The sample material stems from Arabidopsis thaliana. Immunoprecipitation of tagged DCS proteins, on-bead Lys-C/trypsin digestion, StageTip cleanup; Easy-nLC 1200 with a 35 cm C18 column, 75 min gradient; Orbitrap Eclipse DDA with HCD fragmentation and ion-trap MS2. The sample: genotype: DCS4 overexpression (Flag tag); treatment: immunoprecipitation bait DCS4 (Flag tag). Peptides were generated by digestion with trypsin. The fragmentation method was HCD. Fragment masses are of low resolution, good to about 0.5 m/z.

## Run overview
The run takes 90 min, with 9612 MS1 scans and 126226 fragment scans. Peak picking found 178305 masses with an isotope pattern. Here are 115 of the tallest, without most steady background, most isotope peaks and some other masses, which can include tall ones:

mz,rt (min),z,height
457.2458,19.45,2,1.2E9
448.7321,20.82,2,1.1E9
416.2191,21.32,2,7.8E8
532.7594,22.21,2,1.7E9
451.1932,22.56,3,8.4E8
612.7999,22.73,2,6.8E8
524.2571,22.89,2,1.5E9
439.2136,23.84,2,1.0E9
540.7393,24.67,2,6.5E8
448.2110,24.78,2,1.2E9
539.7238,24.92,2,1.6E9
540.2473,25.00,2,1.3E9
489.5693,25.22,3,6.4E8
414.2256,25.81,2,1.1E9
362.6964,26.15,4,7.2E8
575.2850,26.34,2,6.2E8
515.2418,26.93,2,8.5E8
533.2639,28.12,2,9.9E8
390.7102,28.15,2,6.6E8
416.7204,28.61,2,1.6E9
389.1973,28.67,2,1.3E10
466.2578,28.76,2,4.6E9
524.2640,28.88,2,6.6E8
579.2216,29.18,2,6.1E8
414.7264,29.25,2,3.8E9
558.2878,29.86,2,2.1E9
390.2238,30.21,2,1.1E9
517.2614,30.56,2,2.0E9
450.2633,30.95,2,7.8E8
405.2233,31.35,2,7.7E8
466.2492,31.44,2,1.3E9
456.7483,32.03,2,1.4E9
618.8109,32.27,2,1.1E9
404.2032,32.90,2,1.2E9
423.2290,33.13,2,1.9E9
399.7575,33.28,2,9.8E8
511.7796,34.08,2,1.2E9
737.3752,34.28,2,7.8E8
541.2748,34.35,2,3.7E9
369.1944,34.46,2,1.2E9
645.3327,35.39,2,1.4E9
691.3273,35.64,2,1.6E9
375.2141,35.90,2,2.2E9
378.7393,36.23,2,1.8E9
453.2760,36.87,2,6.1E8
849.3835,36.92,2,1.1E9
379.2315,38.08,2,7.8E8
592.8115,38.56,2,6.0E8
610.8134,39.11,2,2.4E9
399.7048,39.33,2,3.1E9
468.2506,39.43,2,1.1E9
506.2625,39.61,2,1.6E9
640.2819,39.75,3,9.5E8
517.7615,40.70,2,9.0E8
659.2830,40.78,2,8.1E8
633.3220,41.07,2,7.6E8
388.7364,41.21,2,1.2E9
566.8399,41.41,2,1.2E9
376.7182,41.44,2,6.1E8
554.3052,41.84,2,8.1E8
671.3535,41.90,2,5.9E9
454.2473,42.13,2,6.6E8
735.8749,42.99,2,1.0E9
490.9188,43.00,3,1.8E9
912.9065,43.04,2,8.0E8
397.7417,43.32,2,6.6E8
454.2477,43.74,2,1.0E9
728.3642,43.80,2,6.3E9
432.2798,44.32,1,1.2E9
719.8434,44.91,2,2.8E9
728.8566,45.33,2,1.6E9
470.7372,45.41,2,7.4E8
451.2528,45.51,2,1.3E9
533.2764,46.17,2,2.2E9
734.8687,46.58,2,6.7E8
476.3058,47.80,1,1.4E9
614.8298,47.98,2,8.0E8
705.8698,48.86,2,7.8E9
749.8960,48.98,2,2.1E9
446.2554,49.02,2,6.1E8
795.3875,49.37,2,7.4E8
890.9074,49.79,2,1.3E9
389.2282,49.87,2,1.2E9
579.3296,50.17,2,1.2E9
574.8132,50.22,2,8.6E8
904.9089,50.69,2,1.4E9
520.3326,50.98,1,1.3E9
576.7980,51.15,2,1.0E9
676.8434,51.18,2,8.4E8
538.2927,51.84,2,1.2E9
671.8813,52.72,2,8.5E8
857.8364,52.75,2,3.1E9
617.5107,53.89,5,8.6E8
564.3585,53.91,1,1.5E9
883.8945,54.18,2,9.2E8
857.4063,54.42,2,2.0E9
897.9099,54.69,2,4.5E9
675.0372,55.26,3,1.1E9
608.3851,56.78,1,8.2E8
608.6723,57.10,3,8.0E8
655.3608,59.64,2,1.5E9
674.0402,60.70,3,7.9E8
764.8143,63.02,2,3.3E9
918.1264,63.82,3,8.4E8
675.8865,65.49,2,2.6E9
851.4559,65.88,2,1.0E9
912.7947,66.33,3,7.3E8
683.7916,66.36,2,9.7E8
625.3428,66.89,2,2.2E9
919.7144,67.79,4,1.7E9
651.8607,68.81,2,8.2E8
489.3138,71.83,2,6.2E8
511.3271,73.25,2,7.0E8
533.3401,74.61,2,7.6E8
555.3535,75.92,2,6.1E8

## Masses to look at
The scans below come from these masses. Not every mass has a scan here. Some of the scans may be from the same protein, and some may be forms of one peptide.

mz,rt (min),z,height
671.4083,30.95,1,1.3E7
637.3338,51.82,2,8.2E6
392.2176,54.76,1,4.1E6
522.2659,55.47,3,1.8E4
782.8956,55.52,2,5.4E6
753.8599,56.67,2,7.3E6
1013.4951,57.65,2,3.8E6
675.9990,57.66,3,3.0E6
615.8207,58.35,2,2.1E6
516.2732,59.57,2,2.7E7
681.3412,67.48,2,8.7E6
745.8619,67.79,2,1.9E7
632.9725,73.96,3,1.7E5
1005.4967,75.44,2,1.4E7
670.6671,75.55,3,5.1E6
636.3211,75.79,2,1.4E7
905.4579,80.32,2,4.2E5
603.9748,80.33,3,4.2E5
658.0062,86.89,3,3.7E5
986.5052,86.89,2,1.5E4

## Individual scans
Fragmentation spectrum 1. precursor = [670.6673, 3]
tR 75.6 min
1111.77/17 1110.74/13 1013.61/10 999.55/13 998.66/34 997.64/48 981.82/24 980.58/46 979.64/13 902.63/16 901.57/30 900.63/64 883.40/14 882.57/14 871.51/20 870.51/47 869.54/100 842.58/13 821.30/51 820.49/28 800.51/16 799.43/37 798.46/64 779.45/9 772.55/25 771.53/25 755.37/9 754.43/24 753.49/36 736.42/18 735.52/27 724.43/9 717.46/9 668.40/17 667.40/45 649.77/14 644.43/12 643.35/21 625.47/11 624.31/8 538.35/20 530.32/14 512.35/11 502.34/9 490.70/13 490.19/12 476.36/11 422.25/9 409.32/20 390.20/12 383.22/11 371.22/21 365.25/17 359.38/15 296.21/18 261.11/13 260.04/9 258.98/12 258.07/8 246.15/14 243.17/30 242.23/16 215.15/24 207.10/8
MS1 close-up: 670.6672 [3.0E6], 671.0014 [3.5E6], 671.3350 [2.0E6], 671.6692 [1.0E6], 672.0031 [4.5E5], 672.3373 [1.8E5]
Peptide: IEQPPTSFLQAMEEYVK
Chance of being right: 0.99
From: Putative clathrin assembly protein At5g35200 (At5g35200, Q9LHS0)
Fragment assignments: 246.15 y2; 409.32 y3; 538.35 y4; 667.40 y5; 798.46 y6; 869.54 y7; 997.64 y8; 1110.74 y9; 820.49 y14^2; 243.17 b2; 371.22 b3; 753.49 b7; 900.63 b8; 1013.61 b9; 215.15 a2; 668.40 y5+i; 799.43 y6+i; 870.51 y7+i; 901.57 b8+i; 998.66 y8+i

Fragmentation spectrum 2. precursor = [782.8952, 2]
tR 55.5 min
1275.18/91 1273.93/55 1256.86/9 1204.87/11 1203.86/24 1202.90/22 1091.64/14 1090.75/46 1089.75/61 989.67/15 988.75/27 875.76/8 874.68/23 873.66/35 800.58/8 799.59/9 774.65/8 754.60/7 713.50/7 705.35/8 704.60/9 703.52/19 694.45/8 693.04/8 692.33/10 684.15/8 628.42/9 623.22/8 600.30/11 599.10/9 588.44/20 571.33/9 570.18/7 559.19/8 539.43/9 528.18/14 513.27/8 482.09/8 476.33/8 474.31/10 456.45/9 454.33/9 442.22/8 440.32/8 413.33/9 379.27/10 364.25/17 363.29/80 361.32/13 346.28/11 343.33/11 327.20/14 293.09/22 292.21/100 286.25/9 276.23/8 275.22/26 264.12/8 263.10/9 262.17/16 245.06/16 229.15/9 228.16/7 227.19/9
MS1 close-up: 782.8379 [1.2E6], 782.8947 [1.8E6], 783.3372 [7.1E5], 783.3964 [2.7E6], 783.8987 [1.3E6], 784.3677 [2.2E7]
Peptide: YQALTDGIDNLVDK
Chance of being right: 0.99
From: Putative clathrin assembly protein At5g35200 (At5g35200, Q9LHS0)
Fragment assignments: 262.17 y2; 361.32 y3; 474.31 y4; 588.44 y5; 703.52 y6; 873.66 y8; 988.75 y9; 1089.75 y10; 1202.90 y11; 1273.93 y12; 292.21 b2; 363.29 b3; 476.33 b4; 692.33 b6; 343.33 y3-H2O; 456.45 y4-H2O; 799.59 y7-NH3; 1256.86 y12-NH3; 275.22 b2-NH3; 346.28 b3-NH3; 364.25 b3+i; 704.60 y6+i; 874.68 y8+i; 989.67 y9+i; 1090.75 y10+i

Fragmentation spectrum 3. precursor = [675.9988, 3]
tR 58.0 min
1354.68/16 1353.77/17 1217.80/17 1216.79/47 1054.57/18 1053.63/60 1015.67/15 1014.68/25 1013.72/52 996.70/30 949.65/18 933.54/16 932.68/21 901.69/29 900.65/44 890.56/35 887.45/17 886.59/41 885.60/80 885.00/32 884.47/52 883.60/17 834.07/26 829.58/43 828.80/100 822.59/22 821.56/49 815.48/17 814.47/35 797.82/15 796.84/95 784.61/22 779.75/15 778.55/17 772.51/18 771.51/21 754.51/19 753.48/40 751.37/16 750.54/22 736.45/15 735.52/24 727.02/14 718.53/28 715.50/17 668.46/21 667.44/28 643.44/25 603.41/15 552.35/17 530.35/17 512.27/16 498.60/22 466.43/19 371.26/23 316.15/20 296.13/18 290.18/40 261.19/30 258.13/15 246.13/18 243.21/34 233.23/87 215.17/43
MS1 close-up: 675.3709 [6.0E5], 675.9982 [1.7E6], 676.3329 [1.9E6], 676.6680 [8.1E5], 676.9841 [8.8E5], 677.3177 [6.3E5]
Compared with scan 1, the neutral mass is about 15.99 Da heavier. Shared peaks include scan 1's b2, b3, b7, b8, y2 and y5. Moved by the same mass, divided by the ion's charge: scan 1's y6 to 814.47, y7 to 885.60, y14^2 to 828.80.
Peptide: IEQPPTSFLQAM[+15.9949]EEYVK
Chance of being right: 0.99
From: Putative clathrin assembly protein At5g35200 (At5g35200, Q9LHS0)
Fragment assignments: 246.13 y2; 667.44 y5; 814.47 y6; 885.60 y7; 828.80 y14^2; 243.21 b2; 371.26 b3; 753.48 b7; 900.65 b8; 735.52 b7-H2O; 215.17 a2; 498.60 b9-H2O^2 or y8-H2O^2; 883.60 y15-H2O^2 or b8-NH3; 1013.72 b9 or y8; 736.45 b7-H2O+i; 754.51 b7+i; 815.48 y6+i; 886.59 y7+i; 901.69 b8+i

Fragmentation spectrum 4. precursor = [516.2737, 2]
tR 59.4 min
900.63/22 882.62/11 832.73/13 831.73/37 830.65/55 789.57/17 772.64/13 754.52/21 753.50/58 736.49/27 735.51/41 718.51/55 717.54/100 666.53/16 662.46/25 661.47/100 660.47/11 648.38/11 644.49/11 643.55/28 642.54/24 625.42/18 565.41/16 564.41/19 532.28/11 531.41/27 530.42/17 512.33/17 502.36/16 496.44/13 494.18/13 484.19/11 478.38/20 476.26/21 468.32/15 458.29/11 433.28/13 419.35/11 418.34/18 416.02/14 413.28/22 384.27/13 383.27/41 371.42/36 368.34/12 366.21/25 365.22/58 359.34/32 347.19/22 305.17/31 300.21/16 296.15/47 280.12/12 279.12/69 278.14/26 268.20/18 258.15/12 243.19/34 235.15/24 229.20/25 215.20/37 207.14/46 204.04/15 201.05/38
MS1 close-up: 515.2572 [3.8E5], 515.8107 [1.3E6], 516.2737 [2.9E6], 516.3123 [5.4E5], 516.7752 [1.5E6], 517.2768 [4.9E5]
Against scan 1, the neutral mass is about 978.45 Da lighter. The peaks in common include that scan's b2, b3, b7 and b8.
Peptide: IEQPPTSFL
Chance of being right: 0.99
From: Putative clathrin assembly protein At5g35200 (At5g35200, Q9LHS0)
Fragment assignments: 279.12 y2; 564.41 y5; 661.47 y6; 789.57 y7; 243.19 b2; 371.42 b3; 468.32 b4; 666.53 b6; 753.50 b7; 900.63 b8; 648.38 b6-H2O; 215.20 a2; 662.46 y6+i; 754.52 b7+i

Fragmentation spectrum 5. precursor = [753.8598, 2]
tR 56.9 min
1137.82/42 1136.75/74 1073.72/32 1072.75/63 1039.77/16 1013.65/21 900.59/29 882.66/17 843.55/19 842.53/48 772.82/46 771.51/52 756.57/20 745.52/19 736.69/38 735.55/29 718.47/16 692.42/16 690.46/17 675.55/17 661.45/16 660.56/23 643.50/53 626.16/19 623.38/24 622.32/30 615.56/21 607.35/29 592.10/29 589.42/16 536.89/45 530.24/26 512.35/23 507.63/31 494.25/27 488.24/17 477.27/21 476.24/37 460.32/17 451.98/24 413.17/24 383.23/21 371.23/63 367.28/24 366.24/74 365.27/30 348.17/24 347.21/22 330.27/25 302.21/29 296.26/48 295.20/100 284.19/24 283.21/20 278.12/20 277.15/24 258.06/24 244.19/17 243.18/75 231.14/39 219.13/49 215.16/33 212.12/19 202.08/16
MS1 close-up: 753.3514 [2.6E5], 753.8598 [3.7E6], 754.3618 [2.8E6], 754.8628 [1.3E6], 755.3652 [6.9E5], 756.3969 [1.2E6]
Against scan 3, the neutral mass is about 519.27 Da lighter. Recurring here: scan 3's b2, b3 and b8. Moved by the same mass: that scan's y6 to 295.20 (y2 here), y7 to 366.24 (y3 here).
Peptide: IEQPPTSFLQAM[+15.9949]E
Chance of being right: 0.99
From: Putative clathrin assembly protein At5g35200 (At5g35200, Q9LHS0)
Fragment assignments: 295.20 y2; 366.24 y3; 494.25 y4; 607.35 y5; 1136.75 y10; 243.18 b2; 371.23 b3; 900.59 b8; 1013.65 b9; 277.15 y2-H2O; 348.17 y3-H2O; 215.16 a2; 367.28 y3+i; 1137.82 y10+i

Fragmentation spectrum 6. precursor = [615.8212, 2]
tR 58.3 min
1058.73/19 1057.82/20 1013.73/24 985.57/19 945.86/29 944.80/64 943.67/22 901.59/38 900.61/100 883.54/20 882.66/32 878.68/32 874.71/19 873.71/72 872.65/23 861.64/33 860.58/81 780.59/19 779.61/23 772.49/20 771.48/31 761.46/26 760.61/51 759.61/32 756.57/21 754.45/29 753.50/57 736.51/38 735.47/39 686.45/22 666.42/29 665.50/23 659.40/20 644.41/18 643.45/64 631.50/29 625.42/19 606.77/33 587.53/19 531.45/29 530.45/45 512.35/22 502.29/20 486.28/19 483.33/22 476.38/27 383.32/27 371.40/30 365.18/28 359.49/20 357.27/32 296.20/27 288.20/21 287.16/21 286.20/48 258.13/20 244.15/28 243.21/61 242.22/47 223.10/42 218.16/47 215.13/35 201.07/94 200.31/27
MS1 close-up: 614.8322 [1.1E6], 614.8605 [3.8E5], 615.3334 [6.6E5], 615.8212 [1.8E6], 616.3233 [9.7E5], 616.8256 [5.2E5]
Compared with scan 4, the neutral mass is about 199.10 Da heavier. The peaks in common include that scan's b2, b3, b7 and b8. Shifted by that mass: that scan's y6 to 860.58 (y8 here).
Peptide: IEQPPTSFLQA
Chance of being right: 0.98
From: Putative clathrin assembly protein At5g35200 (At5g35200, Q9LHS0)
Fragment assignments: 218.16 y2; 860.58 y8; 243.21 b2; 371.40 b3; 753.50 b7; 900.61 b8; 1013.73 b9; 735.47 b7-H2O; 215.13 a2; 666.42 y6 or b6; 606.77 p-H2O^2; 754.45 b7+i; 861.64 y8+i; 901.59 b8+i

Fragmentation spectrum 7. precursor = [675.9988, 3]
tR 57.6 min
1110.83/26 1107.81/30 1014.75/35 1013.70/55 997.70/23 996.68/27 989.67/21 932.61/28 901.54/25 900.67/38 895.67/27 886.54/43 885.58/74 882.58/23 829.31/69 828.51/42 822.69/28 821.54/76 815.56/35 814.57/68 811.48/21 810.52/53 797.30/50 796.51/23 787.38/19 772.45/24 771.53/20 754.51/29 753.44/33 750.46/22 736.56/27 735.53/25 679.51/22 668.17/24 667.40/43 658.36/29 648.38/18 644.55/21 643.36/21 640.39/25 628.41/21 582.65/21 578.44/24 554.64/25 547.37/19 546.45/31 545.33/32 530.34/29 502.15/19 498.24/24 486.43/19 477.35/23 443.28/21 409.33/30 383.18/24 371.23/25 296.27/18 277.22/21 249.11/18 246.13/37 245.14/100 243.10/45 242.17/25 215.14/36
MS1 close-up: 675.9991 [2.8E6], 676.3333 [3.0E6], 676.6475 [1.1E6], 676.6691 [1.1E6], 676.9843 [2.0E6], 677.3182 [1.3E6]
Same precursor as scan 3 and at about the same time. The peaks in common include that scan's b2, b3, b7, b8, y5, y6, y7 and y14^2.
Peptide: IEQPPTSFLQAM[+15.9949]EEYVK
Chance of being right: 0.99
From: Putative clathrin assembly protein At5g35200 (At5g35200, Q9LHS0)
Fragment assignments: 409.33 y3; 667.40 y5; 814.57 y6; 885.58 y7; 443.28 y7^2; 828.51 y14^2; 243.10 b2; 371.23 b3; 753.44 b7; 900.67 b8; 796.51 y6-H2O; 648.38 b6-H2O; 735.53 b7-H2O; 215.14 a2; 1013.70 b9 or y8; 815.56 y6+i; 886.54 y7+i; 901.54 b8+i

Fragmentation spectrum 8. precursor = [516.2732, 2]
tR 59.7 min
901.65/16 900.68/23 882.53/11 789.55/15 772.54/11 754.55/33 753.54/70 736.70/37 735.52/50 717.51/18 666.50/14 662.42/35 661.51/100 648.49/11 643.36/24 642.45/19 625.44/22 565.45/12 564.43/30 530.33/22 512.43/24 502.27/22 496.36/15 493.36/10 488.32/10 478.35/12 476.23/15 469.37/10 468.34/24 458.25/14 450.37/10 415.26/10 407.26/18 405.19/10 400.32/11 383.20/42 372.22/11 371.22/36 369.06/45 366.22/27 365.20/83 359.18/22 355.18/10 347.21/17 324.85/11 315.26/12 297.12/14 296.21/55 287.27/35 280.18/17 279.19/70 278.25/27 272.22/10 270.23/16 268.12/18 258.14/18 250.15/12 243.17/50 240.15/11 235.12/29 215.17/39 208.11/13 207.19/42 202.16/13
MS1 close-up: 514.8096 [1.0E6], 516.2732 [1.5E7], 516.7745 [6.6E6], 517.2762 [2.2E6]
The same precursor as scan 4 and at about the same time. Shared peaks include scan 4's b3, b4, b6, b7, y2, y5, y6 and y7.
Peptide: IEQPPTSFL
Chance of being right: 0.99
From: Putative clathrin assembly protein At5g35200 (At5g35200, Q9LHS0)
Fragment assignments: 279.19 y2; 564.43 y5; 661.51 y6; 789.55 y7; 243.17 b2; 371.22 b3; 468.34 b4; 666.50 b6; 753.54 b7; 450.37 b4-H2O; 648.49 b6-H2O; 735.52 b7-H2O; 882.53 b8-H2O; 215.17 a2; 372.22 b3+i; 469.37 b4+i; 662.42 y6+i; 754.55 b7+i

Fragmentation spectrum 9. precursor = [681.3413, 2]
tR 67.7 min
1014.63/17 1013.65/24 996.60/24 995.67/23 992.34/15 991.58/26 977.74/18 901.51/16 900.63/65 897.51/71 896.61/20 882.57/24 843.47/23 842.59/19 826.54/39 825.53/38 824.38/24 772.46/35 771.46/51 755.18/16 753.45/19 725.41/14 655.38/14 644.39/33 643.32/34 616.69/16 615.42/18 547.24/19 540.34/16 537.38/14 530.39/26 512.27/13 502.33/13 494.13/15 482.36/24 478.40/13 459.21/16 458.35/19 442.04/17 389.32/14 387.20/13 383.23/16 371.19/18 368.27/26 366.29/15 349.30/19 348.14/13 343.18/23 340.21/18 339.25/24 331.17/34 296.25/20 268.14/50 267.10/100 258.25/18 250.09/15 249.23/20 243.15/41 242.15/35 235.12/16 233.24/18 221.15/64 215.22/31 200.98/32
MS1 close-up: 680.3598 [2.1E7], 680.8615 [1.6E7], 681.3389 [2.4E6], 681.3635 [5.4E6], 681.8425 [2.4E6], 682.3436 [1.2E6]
Relative to scan 6, the neutral mass is about 131.04 Da heavier. Recurring here: that scan's b2, b3, b7, b8 and b9. Shifted by that mass: scan 6's y2 to 349.30 (y3 here), y8 to 991.58 (y9 here).
Peptide: IEQPPTSFLQAM
Chance of being right: 0.98
From: Putative clathrin assembly protein At5g35200 (At5g35200, Q9LHS0)
Fragment assignments: 221.15 y2; 349.30 y3; 991.58 y9; 243.15 b2; 371.19 b3; 753.45 b7; 900.63 b8; 1013.65 b9; 331.17 y3-H2O; 882.57 b8-H2O; 995.67 b9-H2O; 996.60 b9-NH3; 215.22 a2; 343.18 a3; 537.38 a5; 725.41 a7; 901.51 b8+i; 1014.63 b9+i

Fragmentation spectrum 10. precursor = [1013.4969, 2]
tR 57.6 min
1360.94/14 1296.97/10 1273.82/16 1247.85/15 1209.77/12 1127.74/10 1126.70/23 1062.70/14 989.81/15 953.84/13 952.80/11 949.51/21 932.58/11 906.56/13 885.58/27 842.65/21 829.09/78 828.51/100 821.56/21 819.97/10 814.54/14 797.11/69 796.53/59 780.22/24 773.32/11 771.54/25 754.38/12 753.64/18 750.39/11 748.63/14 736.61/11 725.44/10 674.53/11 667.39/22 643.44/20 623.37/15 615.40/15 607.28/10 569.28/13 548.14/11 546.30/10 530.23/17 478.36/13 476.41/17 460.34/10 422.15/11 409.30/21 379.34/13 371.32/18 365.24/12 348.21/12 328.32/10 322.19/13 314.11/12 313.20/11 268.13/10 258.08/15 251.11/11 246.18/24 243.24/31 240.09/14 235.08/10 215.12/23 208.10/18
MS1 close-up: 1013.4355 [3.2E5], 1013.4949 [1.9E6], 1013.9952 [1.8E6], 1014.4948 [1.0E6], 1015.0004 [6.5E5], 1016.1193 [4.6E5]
The same neutral mass as scan 3, in a different charge state and at about the same time. Shared peaks include scan 3's b2, b3, b7, y2, y5, y6, y7 and y14^2.
Peptide: IEQPPTSFLQAM[+15.9949]EEYVK
Chance of being right: 0.99
From: Putative clathrin assembly protein At5g35200 (At5g35200, Q9LHS0)
Fragment assignments: 246.18 y2; 409.30 y3; 667.39 y5; 814.54 y6; 885.58 y7; 1126.70 y9; 1273.82 y10; 1360.94 y11; 780.22 y13^2; 828.51 y14^2; 243.24 b2; 371.32 b3; 753.64 b7; 796.53 y6-H2O; 736.61 b7-NH3; 215.12 a2; 725.44 a7; 1127.74 y9+i

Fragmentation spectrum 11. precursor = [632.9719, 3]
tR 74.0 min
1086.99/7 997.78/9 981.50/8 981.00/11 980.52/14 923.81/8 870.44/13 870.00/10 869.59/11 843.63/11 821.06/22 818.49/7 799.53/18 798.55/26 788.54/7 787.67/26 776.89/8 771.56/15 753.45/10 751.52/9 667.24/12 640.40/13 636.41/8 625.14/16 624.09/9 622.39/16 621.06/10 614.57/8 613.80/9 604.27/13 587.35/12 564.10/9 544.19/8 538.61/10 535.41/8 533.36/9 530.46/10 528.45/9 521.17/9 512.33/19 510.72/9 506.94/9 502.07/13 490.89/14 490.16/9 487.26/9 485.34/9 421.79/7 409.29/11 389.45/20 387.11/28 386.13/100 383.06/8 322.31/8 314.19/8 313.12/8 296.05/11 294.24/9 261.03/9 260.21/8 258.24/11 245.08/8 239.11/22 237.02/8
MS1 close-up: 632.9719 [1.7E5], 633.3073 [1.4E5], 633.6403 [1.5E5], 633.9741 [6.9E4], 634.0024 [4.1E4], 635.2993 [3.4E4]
Compared with scan 1, this peptide measures about 113.09 Da lighter. The peaks in common include that scan's y3, y6, y7 and y8. Moved by the same mass: that scan's b3 to 258.24 (b2 here), b7 to 640.40 (b6 here), b8 to 787.67 (b7 here).
Peptide: EQPPTSFLQAMEEYVK
Chance of being right: 0.99
From: Putative clathrin assembly protein At5g35200 (At5g35200, Q9LHS0)
Fragment assignments: 409.29 y3; 798.55 y6; 869.59 y7; 997.78 y8; 258.24 b2; 640.40 b6; 787.67 b7; 535.41 b5-H2O; 622.39 b6-H2O; 788.54 b7+i

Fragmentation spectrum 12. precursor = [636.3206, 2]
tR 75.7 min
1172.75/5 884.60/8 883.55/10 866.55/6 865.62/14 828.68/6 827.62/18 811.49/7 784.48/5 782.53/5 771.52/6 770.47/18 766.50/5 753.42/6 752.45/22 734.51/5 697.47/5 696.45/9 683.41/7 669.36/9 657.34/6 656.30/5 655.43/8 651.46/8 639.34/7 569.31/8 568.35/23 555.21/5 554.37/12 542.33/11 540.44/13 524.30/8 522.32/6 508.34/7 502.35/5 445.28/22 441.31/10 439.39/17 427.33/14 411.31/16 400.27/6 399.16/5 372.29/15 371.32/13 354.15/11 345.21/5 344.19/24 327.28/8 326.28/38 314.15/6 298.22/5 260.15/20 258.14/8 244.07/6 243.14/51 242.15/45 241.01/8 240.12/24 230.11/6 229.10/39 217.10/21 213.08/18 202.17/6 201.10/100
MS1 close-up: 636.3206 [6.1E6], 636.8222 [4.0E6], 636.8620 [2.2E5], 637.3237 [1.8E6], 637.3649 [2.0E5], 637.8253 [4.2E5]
Peptide: DLDTPDLLEQL
Chance of being right: 0.99
From: Putative clathrin assembly protein At5g35200 (At5g35200, Q9LHS0)
Fragment assignments: 260.15 y2; 502.35 y4; 827.62 y7; 229.10 b2; 344.19 b3; 445.28 b4; 542.33 b5; 657.34 b6; 770.47 b7; 883.55 b8; 242.15 y2-H2O; 371.32 y3-H2O; 372.29 y3-NH3; 326.28 b3-H2O; 427.33 b4-H2O; 524.30 b5-H2O; 639.34 b6-H2O; 752.45 b7-H2O; 201.10 a2; 771.52 b7+i; 828.68 y7+i

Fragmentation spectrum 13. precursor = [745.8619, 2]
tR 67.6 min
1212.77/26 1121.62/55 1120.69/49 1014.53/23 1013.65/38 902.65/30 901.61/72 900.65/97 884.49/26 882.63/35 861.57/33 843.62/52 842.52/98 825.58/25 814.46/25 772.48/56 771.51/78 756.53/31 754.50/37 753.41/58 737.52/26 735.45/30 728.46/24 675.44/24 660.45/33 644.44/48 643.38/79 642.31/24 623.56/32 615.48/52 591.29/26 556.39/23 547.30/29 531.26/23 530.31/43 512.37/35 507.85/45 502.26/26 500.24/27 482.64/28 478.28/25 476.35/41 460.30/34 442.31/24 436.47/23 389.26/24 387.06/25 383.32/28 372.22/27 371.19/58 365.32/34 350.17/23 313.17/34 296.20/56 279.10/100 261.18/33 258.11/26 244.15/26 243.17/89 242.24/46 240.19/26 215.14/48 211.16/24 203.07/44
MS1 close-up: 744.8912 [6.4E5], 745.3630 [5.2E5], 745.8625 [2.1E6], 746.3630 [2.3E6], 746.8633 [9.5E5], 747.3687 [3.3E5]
Compared with scan 5, the neutral mass is about 16.00 Da lighter. Shared peaks include that scan's b2, b3 and b9. Moved by the same mass: scan 5's y2 to 279.10, y3 to 350.17, y4 to 478.28, y5 to 591.29, y10 to 1120.69.
Peptide: IEQPPTSFLQAME
Chance of being right: 0.99
From: Putative clathrin assembly protein At5g35200 (At5g35200, Q9LHS0)
Fragment assignments: 279.10 y2; 350.17 y3; 478.28 y4; 591.29 y5; 1120.69 y10; 243.17 b2; 371.19 b3; 753.41 b7; 1013.65 b9; 1212.77 b11; 547.30 b5-H2O; 735.45 b7-H2O; 215.14 a2; 754.50 b7+i; 1014.53 b9+i

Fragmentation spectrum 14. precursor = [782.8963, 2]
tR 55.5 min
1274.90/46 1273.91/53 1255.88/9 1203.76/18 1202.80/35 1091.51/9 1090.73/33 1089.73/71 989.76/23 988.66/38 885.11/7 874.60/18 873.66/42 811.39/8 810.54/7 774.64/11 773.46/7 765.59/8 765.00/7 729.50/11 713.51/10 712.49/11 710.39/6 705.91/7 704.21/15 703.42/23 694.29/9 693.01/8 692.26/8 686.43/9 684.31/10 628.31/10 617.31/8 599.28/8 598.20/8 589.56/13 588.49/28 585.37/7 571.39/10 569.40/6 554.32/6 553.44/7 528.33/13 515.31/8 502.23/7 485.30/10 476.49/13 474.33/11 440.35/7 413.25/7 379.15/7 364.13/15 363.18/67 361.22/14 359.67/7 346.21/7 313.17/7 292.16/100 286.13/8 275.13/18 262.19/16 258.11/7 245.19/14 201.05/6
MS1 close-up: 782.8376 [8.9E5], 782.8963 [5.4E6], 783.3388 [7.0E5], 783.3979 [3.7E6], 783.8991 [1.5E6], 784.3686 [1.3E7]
The same precursor as scan 2 and at about the same time. The peaks in common include that scan's y4, y5, y6, y8, y9, y10, y11 and y12.
Peptide: YQALTDGIDNLVDK
Chance of being right: 0.99
From: Putative clathrin assembly protein At5g35200 (At5g35200, Q9LHS0)
Fragment assignments: 262.19 y2; 361.22 y3; 474.33 y4; 588.49 y5; 703.42 y6; 873.66 y8; 988.66 y9; 1089.73 y10; 1202.80 y11; 1273.91 y12; 292.16 b2; 363.18 b3; 476.49 b4; 245.19 y2-NH3; 571.39 y5-NH3; 686.43 y6-NH3; 1255.88 y12-H2O; 275.13 b2-NH3; 346.21 b3-NH3; 364.13 b3+i; 589.56 y5+i; 874.60 y8+i; 989.76 y9+i; 1090.73 y10+i; 1203.76 y11+i; 1274.90 y12+i

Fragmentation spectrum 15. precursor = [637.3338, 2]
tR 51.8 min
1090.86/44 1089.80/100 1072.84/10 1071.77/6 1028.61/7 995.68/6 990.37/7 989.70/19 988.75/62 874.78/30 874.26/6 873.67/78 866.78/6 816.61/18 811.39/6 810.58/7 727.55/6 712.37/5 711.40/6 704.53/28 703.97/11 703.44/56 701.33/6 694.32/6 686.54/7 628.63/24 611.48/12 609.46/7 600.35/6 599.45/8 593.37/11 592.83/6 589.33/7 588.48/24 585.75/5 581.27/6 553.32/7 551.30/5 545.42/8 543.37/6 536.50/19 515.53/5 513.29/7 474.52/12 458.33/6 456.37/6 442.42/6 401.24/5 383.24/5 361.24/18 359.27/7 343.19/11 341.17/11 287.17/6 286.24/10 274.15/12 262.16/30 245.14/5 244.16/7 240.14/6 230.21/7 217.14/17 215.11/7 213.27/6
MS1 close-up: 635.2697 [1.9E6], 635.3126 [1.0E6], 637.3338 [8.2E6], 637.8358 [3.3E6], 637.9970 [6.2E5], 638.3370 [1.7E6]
Compared with scan 2, the neutral mass is about 291.12 Da lighter. The peaks in common include that scan's y2, y3, y4, y5, y6, y8, y9 and y10. Moved by the same mass: that scan's b6 to 401.24 (b4 here).
Peptide: ALTDGIDNLVDK
Chance of being right: 0.99
From: Putative clathrin assembly protein At5g35200 (At5g35200, Q9LHS0)
Fragment assignments: 262.16 y2; 361.24 y3; 474.52 y4; 588.48 y5; 703.44 y6; 816.61 y7; 873.67 y8; 988.75 y9; 1089.80 y10; 545.42 y10^2; 286.24 b3; 401.24 b4; 458.33 b5; 456.37 y4-H2O; 1071.77 y10-H2O; 536.50 y10-H2O^2; 383.24 b4-H2O; 553.32 b6-H2O; 995.68 b10-NH3; 628.63 p-H2O^2; 589.33 y5+i; 989.70 y9+i; 1090.86 y10+i

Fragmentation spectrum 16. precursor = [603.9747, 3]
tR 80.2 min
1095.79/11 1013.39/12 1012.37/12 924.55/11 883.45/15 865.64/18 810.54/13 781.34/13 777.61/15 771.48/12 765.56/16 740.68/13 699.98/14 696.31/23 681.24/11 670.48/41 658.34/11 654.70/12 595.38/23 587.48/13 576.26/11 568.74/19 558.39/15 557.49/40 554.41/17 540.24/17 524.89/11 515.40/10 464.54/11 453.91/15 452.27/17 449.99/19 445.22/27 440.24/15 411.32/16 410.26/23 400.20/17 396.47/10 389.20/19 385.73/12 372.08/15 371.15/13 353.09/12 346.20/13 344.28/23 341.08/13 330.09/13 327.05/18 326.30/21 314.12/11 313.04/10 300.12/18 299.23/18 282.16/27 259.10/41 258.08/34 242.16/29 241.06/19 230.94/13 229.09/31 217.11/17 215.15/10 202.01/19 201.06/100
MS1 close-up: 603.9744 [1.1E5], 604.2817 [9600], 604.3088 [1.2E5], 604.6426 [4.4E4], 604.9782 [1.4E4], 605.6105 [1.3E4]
Against scan 12, the neutral mass is about 538.28 Da heavier. Recurring here: scan 12's b2, b3, b4 and b8.
Peptide: DLDTPDLLEQLPALQE
Chance of being right: 0.99
From: Putative clathrin assembly protein At5g35200 (At5g35200, Q9LHS0)
Fragment assignments: 389.20 y3; 557.49 y5; 670.48 y6; 229.09 b2; 344.28 b3; 445.22 b4; 883.45 b8; 258.08 y2-H2O; 259.10 y2-NH3; 201.06 a2; 558.39 y5+i

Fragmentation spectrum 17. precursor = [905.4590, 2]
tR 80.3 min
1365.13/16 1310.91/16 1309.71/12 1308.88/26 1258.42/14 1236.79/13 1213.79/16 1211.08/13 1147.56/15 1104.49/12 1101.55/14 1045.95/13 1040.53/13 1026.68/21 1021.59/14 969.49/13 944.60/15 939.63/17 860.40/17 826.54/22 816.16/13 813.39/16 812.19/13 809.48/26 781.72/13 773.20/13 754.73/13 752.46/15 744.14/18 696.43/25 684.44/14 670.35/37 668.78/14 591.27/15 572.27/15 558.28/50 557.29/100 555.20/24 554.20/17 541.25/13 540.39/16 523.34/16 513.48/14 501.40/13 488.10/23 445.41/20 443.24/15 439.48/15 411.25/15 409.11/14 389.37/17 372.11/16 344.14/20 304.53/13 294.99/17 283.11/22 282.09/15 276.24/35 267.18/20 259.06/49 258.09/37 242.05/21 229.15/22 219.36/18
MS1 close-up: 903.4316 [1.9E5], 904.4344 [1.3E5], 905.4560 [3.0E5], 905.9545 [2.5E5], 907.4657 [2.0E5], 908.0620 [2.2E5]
Same neutral mass as scan 16, in a different charge state and at about the same time. Recurring here: scan 16's b2, b3, b4, y3, y5 and y6.
Peptide: DLDTPDLLEQLPALQE
Chance of being right: 0.99
From: Putative clathrin assembly protein At5g35200 (At5g35200, Q9LHS0)
Fragment assignments: 276.24 y2; 389.37 y3; 557.29 y5; 670.35 y6; 1040.53 y9; 229.15 b2; 344.14 b3; 445.41 b4; 258.09 y2-H2O; 259.06 y2-NH3; 372.11 y3-NH3; 443.24 y4-NH3; 540.39 y5-NH3; 752.46 b7-H2O; 558.28 y5+i

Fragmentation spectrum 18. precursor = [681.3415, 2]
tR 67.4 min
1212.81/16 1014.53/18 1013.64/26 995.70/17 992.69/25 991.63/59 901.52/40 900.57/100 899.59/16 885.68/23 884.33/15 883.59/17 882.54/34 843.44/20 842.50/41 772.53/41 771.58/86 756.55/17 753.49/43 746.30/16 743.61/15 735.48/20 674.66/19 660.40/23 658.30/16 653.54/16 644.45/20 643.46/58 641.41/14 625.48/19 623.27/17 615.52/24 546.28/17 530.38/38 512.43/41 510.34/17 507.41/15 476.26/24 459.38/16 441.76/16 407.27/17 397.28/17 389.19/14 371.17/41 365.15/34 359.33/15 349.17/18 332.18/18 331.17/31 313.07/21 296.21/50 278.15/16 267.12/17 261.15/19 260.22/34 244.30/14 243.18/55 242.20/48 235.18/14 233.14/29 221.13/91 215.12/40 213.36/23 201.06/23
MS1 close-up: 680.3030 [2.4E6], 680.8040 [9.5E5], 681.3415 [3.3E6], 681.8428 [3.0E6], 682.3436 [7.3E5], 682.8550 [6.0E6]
Same precursor as scan 9 and at about the same time. Shared peaks include scan 9's b2, b3, b7, b8, b9, y2, y3 and y9.
Peptide: IEQPPTSFLQAM
Chance of being right: 0.99
From: Putative clathrin assembly protein At5g35200 (At5g35200, Q9LHS0)
Fragment assignments: 221.13 y2; 349.17 y3; 991.63 y9; 243.18 b2; 371.17 b3; 753.49 b7; 900.57 b8; 1013.64 b9; 1212.81 b11; 331.17 y3-H2O; 735.48 b7-H2O; 882.54 b8-H2O; 995.70 b9-H2O; 215.12 a2; 883.59 b8-H2O+i; 901.52 b8+i; 992.69 y9+i; 1014.53 b9+i

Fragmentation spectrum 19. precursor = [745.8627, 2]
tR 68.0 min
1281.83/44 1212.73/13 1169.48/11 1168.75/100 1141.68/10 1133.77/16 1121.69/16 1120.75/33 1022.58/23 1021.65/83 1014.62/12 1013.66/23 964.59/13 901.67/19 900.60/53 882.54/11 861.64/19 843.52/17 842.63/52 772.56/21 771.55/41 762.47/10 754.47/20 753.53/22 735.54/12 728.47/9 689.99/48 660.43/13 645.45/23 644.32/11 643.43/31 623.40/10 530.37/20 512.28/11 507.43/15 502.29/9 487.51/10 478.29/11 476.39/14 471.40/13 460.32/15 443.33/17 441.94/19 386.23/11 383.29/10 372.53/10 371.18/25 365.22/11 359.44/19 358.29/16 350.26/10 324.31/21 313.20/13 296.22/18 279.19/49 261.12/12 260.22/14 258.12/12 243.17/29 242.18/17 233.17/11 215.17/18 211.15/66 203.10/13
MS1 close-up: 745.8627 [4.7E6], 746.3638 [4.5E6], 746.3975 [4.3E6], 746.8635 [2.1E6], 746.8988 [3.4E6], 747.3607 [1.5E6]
Same precursor as scan 13 and at about the same time. Shared peaks include that scan's b3, b7, b9, b11, y2, y3, y4 and y10.
Peptide: IEQPPTSFLQAME
Chance of being right: 0.99
From: Putative clathrin assembly protein At5g35200 (At5g35200, Q9LHS0)
Fragment assignments: 279.19 y2; 350.26 y3; 478.29 y4; 1120.75 y10; 243.17 b2; 371.18 b3; 753.53 b7; 900.60 b8; 1013.66 b9; 1141.68 b10; 1212.73 b11; 460.32 y4-H2O; 735.54 b7-H2O; 882.54 b8-H2O; 215.17 a2; 901.67 b8+i; 1014.62 b9+i; 1121.69 y10+i

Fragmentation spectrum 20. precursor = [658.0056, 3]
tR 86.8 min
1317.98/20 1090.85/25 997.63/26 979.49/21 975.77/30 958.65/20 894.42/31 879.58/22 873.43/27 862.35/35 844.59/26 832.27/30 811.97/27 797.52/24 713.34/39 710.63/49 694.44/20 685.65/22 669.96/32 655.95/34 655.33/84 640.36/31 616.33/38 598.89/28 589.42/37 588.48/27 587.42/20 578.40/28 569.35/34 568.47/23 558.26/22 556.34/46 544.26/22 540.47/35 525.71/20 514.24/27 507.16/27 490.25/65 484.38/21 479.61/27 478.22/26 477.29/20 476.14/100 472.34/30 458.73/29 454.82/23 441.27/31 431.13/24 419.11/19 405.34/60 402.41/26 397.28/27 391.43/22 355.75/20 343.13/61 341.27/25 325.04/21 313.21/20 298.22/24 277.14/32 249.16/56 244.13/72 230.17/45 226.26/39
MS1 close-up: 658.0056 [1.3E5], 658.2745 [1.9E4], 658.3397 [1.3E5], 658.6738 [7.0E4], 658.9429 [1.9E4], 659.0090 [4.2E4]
Peptide: IYQALTDGIDNLVDKFF
Chance of being right: 0.99
From: Putative clathrin assembly protein At5g35200 (At5g35200, Q9LHS0)
Fragment assignments: 313.21 y2; 441.27 y3; 556.34 y4; 655.33 y5; 997.63 y8; 277.14 b2; 405.34 b3; 476.14 b4; 589.42 b5; 862.35 b8; 249.16 a2; 477.29 b4+i

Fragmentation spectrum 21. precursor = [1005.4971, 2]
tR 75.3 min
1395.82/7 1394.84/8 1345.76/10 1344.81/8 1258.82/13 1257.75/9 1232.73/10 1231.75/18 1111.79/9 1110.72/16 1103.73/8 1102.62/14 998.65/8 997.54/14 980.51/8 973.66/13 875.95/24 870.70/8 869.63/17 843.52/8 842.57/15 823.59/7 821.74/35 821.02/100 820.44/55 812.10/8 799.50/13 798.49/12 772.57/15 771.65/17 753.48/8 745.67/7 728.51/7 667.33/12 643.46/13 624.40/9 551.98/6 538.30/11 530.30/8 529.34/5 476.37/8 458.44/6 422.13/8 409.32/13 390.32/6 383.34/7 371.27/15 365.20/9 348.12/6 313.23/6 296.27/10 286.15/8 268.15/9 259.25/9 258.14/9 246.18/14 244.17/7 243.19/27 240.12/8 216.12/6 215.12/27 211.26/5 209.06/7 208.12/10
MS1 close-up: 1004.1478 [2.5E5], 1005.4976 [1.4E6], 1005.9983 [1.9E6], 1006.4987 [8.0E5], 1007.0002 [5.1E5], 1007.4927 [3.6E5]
Same neutral mass as scan 1, in a different charge state and at about the same time. Recurring here: scan 1's y3, y4, y5, y6, y7, y8, y9 and y14^2.
Peptide: IEQPPTSFLQAMEEYVK
Chance of being right: 0.99
From: Putative clathrin assembly protein At5g35200 (At5g35200, Q9LHS0)
Fragment assignments: 246.18 y2; 409.32 y3; 538.30 y4; 667.33 y5; 798.49 y6; 869.63 y7; 997.54 y8; 1110.72 y9; 1257.75 y10; 1344.81 y11; 820.44 y14^2; 243.19 b2; 371.27 b3; 753.48 b7; 980.51 y8-NH3; 215.12 a2; 870.70 y7+i; 998.65 y8+i; 1111.79 y9+i

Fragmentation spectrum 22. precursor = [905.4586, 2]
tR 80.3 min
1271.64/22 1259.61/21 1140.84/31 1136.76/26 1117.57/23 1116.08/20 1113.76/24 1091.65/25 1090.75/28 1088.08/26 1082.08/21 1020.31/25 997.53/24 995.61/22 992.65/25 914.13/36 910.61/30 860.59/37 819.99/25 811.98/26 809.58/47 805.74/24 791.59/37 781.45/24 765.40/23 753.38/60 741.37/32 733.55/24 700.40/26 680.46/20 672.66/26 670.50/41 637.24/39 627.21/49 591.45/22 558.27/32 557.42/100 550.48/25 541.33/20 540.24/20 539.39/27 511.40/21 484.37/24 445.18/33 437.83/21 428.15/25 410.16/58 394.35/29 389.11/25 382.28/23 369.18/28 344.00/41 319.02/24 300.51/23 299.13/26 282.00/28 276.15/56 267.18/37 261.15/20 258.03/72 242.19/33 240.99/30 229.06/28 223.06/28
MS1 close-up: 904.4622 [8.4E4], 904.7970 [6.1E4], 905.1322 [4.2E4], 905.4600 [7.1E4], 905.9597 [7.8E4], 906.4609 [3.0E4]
The same neutral mass as scan 16, at another charge and at about the same time. Shared peaks include that scan's b2, b3, b4, y3, y5 and y6.
Peptide: DLDTPDLLEQLPALQE
Chance of being right: 0.90
From: Putative clathrin assembly protein At5g35200 (At5g35200, Q9LHS0)
Fragment assignments: 276.15 y2; 389.11 y3; 557.42 y5; 670.50 y6; 229.06 b2; 344.00 b3; 445.18 b4; 539.39 y5-H2O; 781.45 y7-NH3; 558.27 y5+i

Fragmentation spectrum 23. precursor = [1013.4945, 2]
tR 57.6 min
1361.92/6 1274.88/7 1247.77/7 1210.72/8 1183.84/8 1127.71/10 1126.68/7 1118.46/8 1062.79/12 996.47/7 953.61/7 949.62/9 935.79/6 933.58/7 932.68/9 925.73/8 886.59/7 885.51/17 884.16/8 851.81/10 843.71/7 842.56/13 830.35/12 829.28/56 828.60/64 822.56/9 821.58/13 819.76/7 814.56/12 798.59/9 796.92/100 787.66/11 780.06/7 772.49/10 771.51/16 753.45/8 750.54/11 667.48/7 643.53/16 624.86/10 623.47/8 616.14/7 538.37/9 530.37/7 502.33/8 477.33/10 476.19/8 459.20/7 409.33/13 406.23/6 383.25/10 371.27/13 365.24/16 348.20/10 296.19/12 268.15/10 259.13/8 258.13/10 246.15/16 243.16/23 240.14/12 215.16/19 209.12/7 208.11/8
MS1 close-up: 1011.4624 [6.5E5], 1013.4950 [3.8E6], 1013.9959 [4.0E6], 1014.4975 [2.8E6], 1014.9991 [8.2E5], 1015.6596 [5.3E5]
The same neutral mass as scan 3, in a different charge state and at about the same time. The peaks in common include scan 3's b2, b3, b7, y2, y5, y6, y7 and y14^2.
Peptide: IEQPPTSFLQAM[+15.9949]EEYVK
Chance of being right: 0.99
From: Putative clathrin assembly protein At5g35200 (At5g35200, Q9LHS0)
Fragment assignments: 246.15 y2; 409.33 y3; 538.37 y4; 667.48 y5; 814.56 y6; 885.51 y7; 1126.68 y9; 780.06 y13^2; 828.60 y14^2; 243.16 b2; 371.27 b3; 753.45 b7; 996.47 y8-NH3; 215.16 a2; 886.59 y7+i

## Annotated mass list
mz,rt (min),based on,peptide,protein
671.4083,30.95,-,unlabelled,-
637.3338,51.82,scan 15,ALTDGIDNLVDK,At5g35200
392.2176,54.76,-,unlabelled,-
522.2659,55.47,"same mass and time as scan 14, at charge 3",YQALTDGIDNLVDK,At5g35200
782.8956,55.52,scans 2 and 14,YQALTDGIDNLVDK,At5g35200
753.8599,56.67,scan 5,IEQPPTSFLQAM[+15.9949]E,At5g35200
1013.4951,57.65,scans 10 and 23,IEQPPTSFLQAM[+15.9949]EEYVK,At5g35200
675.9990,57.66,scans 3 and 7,IEQPPTSFLQAM[+15.9949]EEYVK,At5g35200
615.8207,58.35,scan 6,IEQPPTSFLQA,At5g35200
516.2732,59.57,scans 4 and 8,IEQPPTSFL,At5g35200
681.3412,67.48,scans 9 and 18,IEQPPTSFLQAM,At5g35200
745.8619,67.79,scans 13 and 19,IEQPPTSFLQAME,At5g35200
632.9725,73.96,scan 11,EQPPTSFLQAMEEYVK,At5g35200
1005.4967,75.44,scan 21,IEQPPTSFLQAMEEYVK,At5g35200
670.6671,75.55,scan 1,IEQPPTSFLQAMEEYVK,At5g35200
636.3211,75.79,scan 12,DLDTPDLLEQL,At5g35200
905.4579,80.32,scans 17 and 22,DLDTPDLLEQLPALQE,At5g35200
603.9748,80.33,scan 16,DLDTPDLLEQLPALQE,At5g35200
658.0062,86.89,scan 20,IYQALTDGIDNLVDKFF,At5g35200
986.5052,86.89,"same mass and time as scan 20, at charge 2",IYQALTDGIDNLVDKFF,At5g35200

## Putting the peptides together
- Scans 1, 2, 3, 4, 5, 6, 7, 8, 9, 10, 11, 12, 13, 14, 15, 16, 17, 18, 19, 20, 21, 22 and 23: 11 peptides of Putative clathrin assembly protein At5g35200 (At5g35200, Q9LHS0). These scans cover residues 175-190, 224-240 and 285-301 of its 544 residues.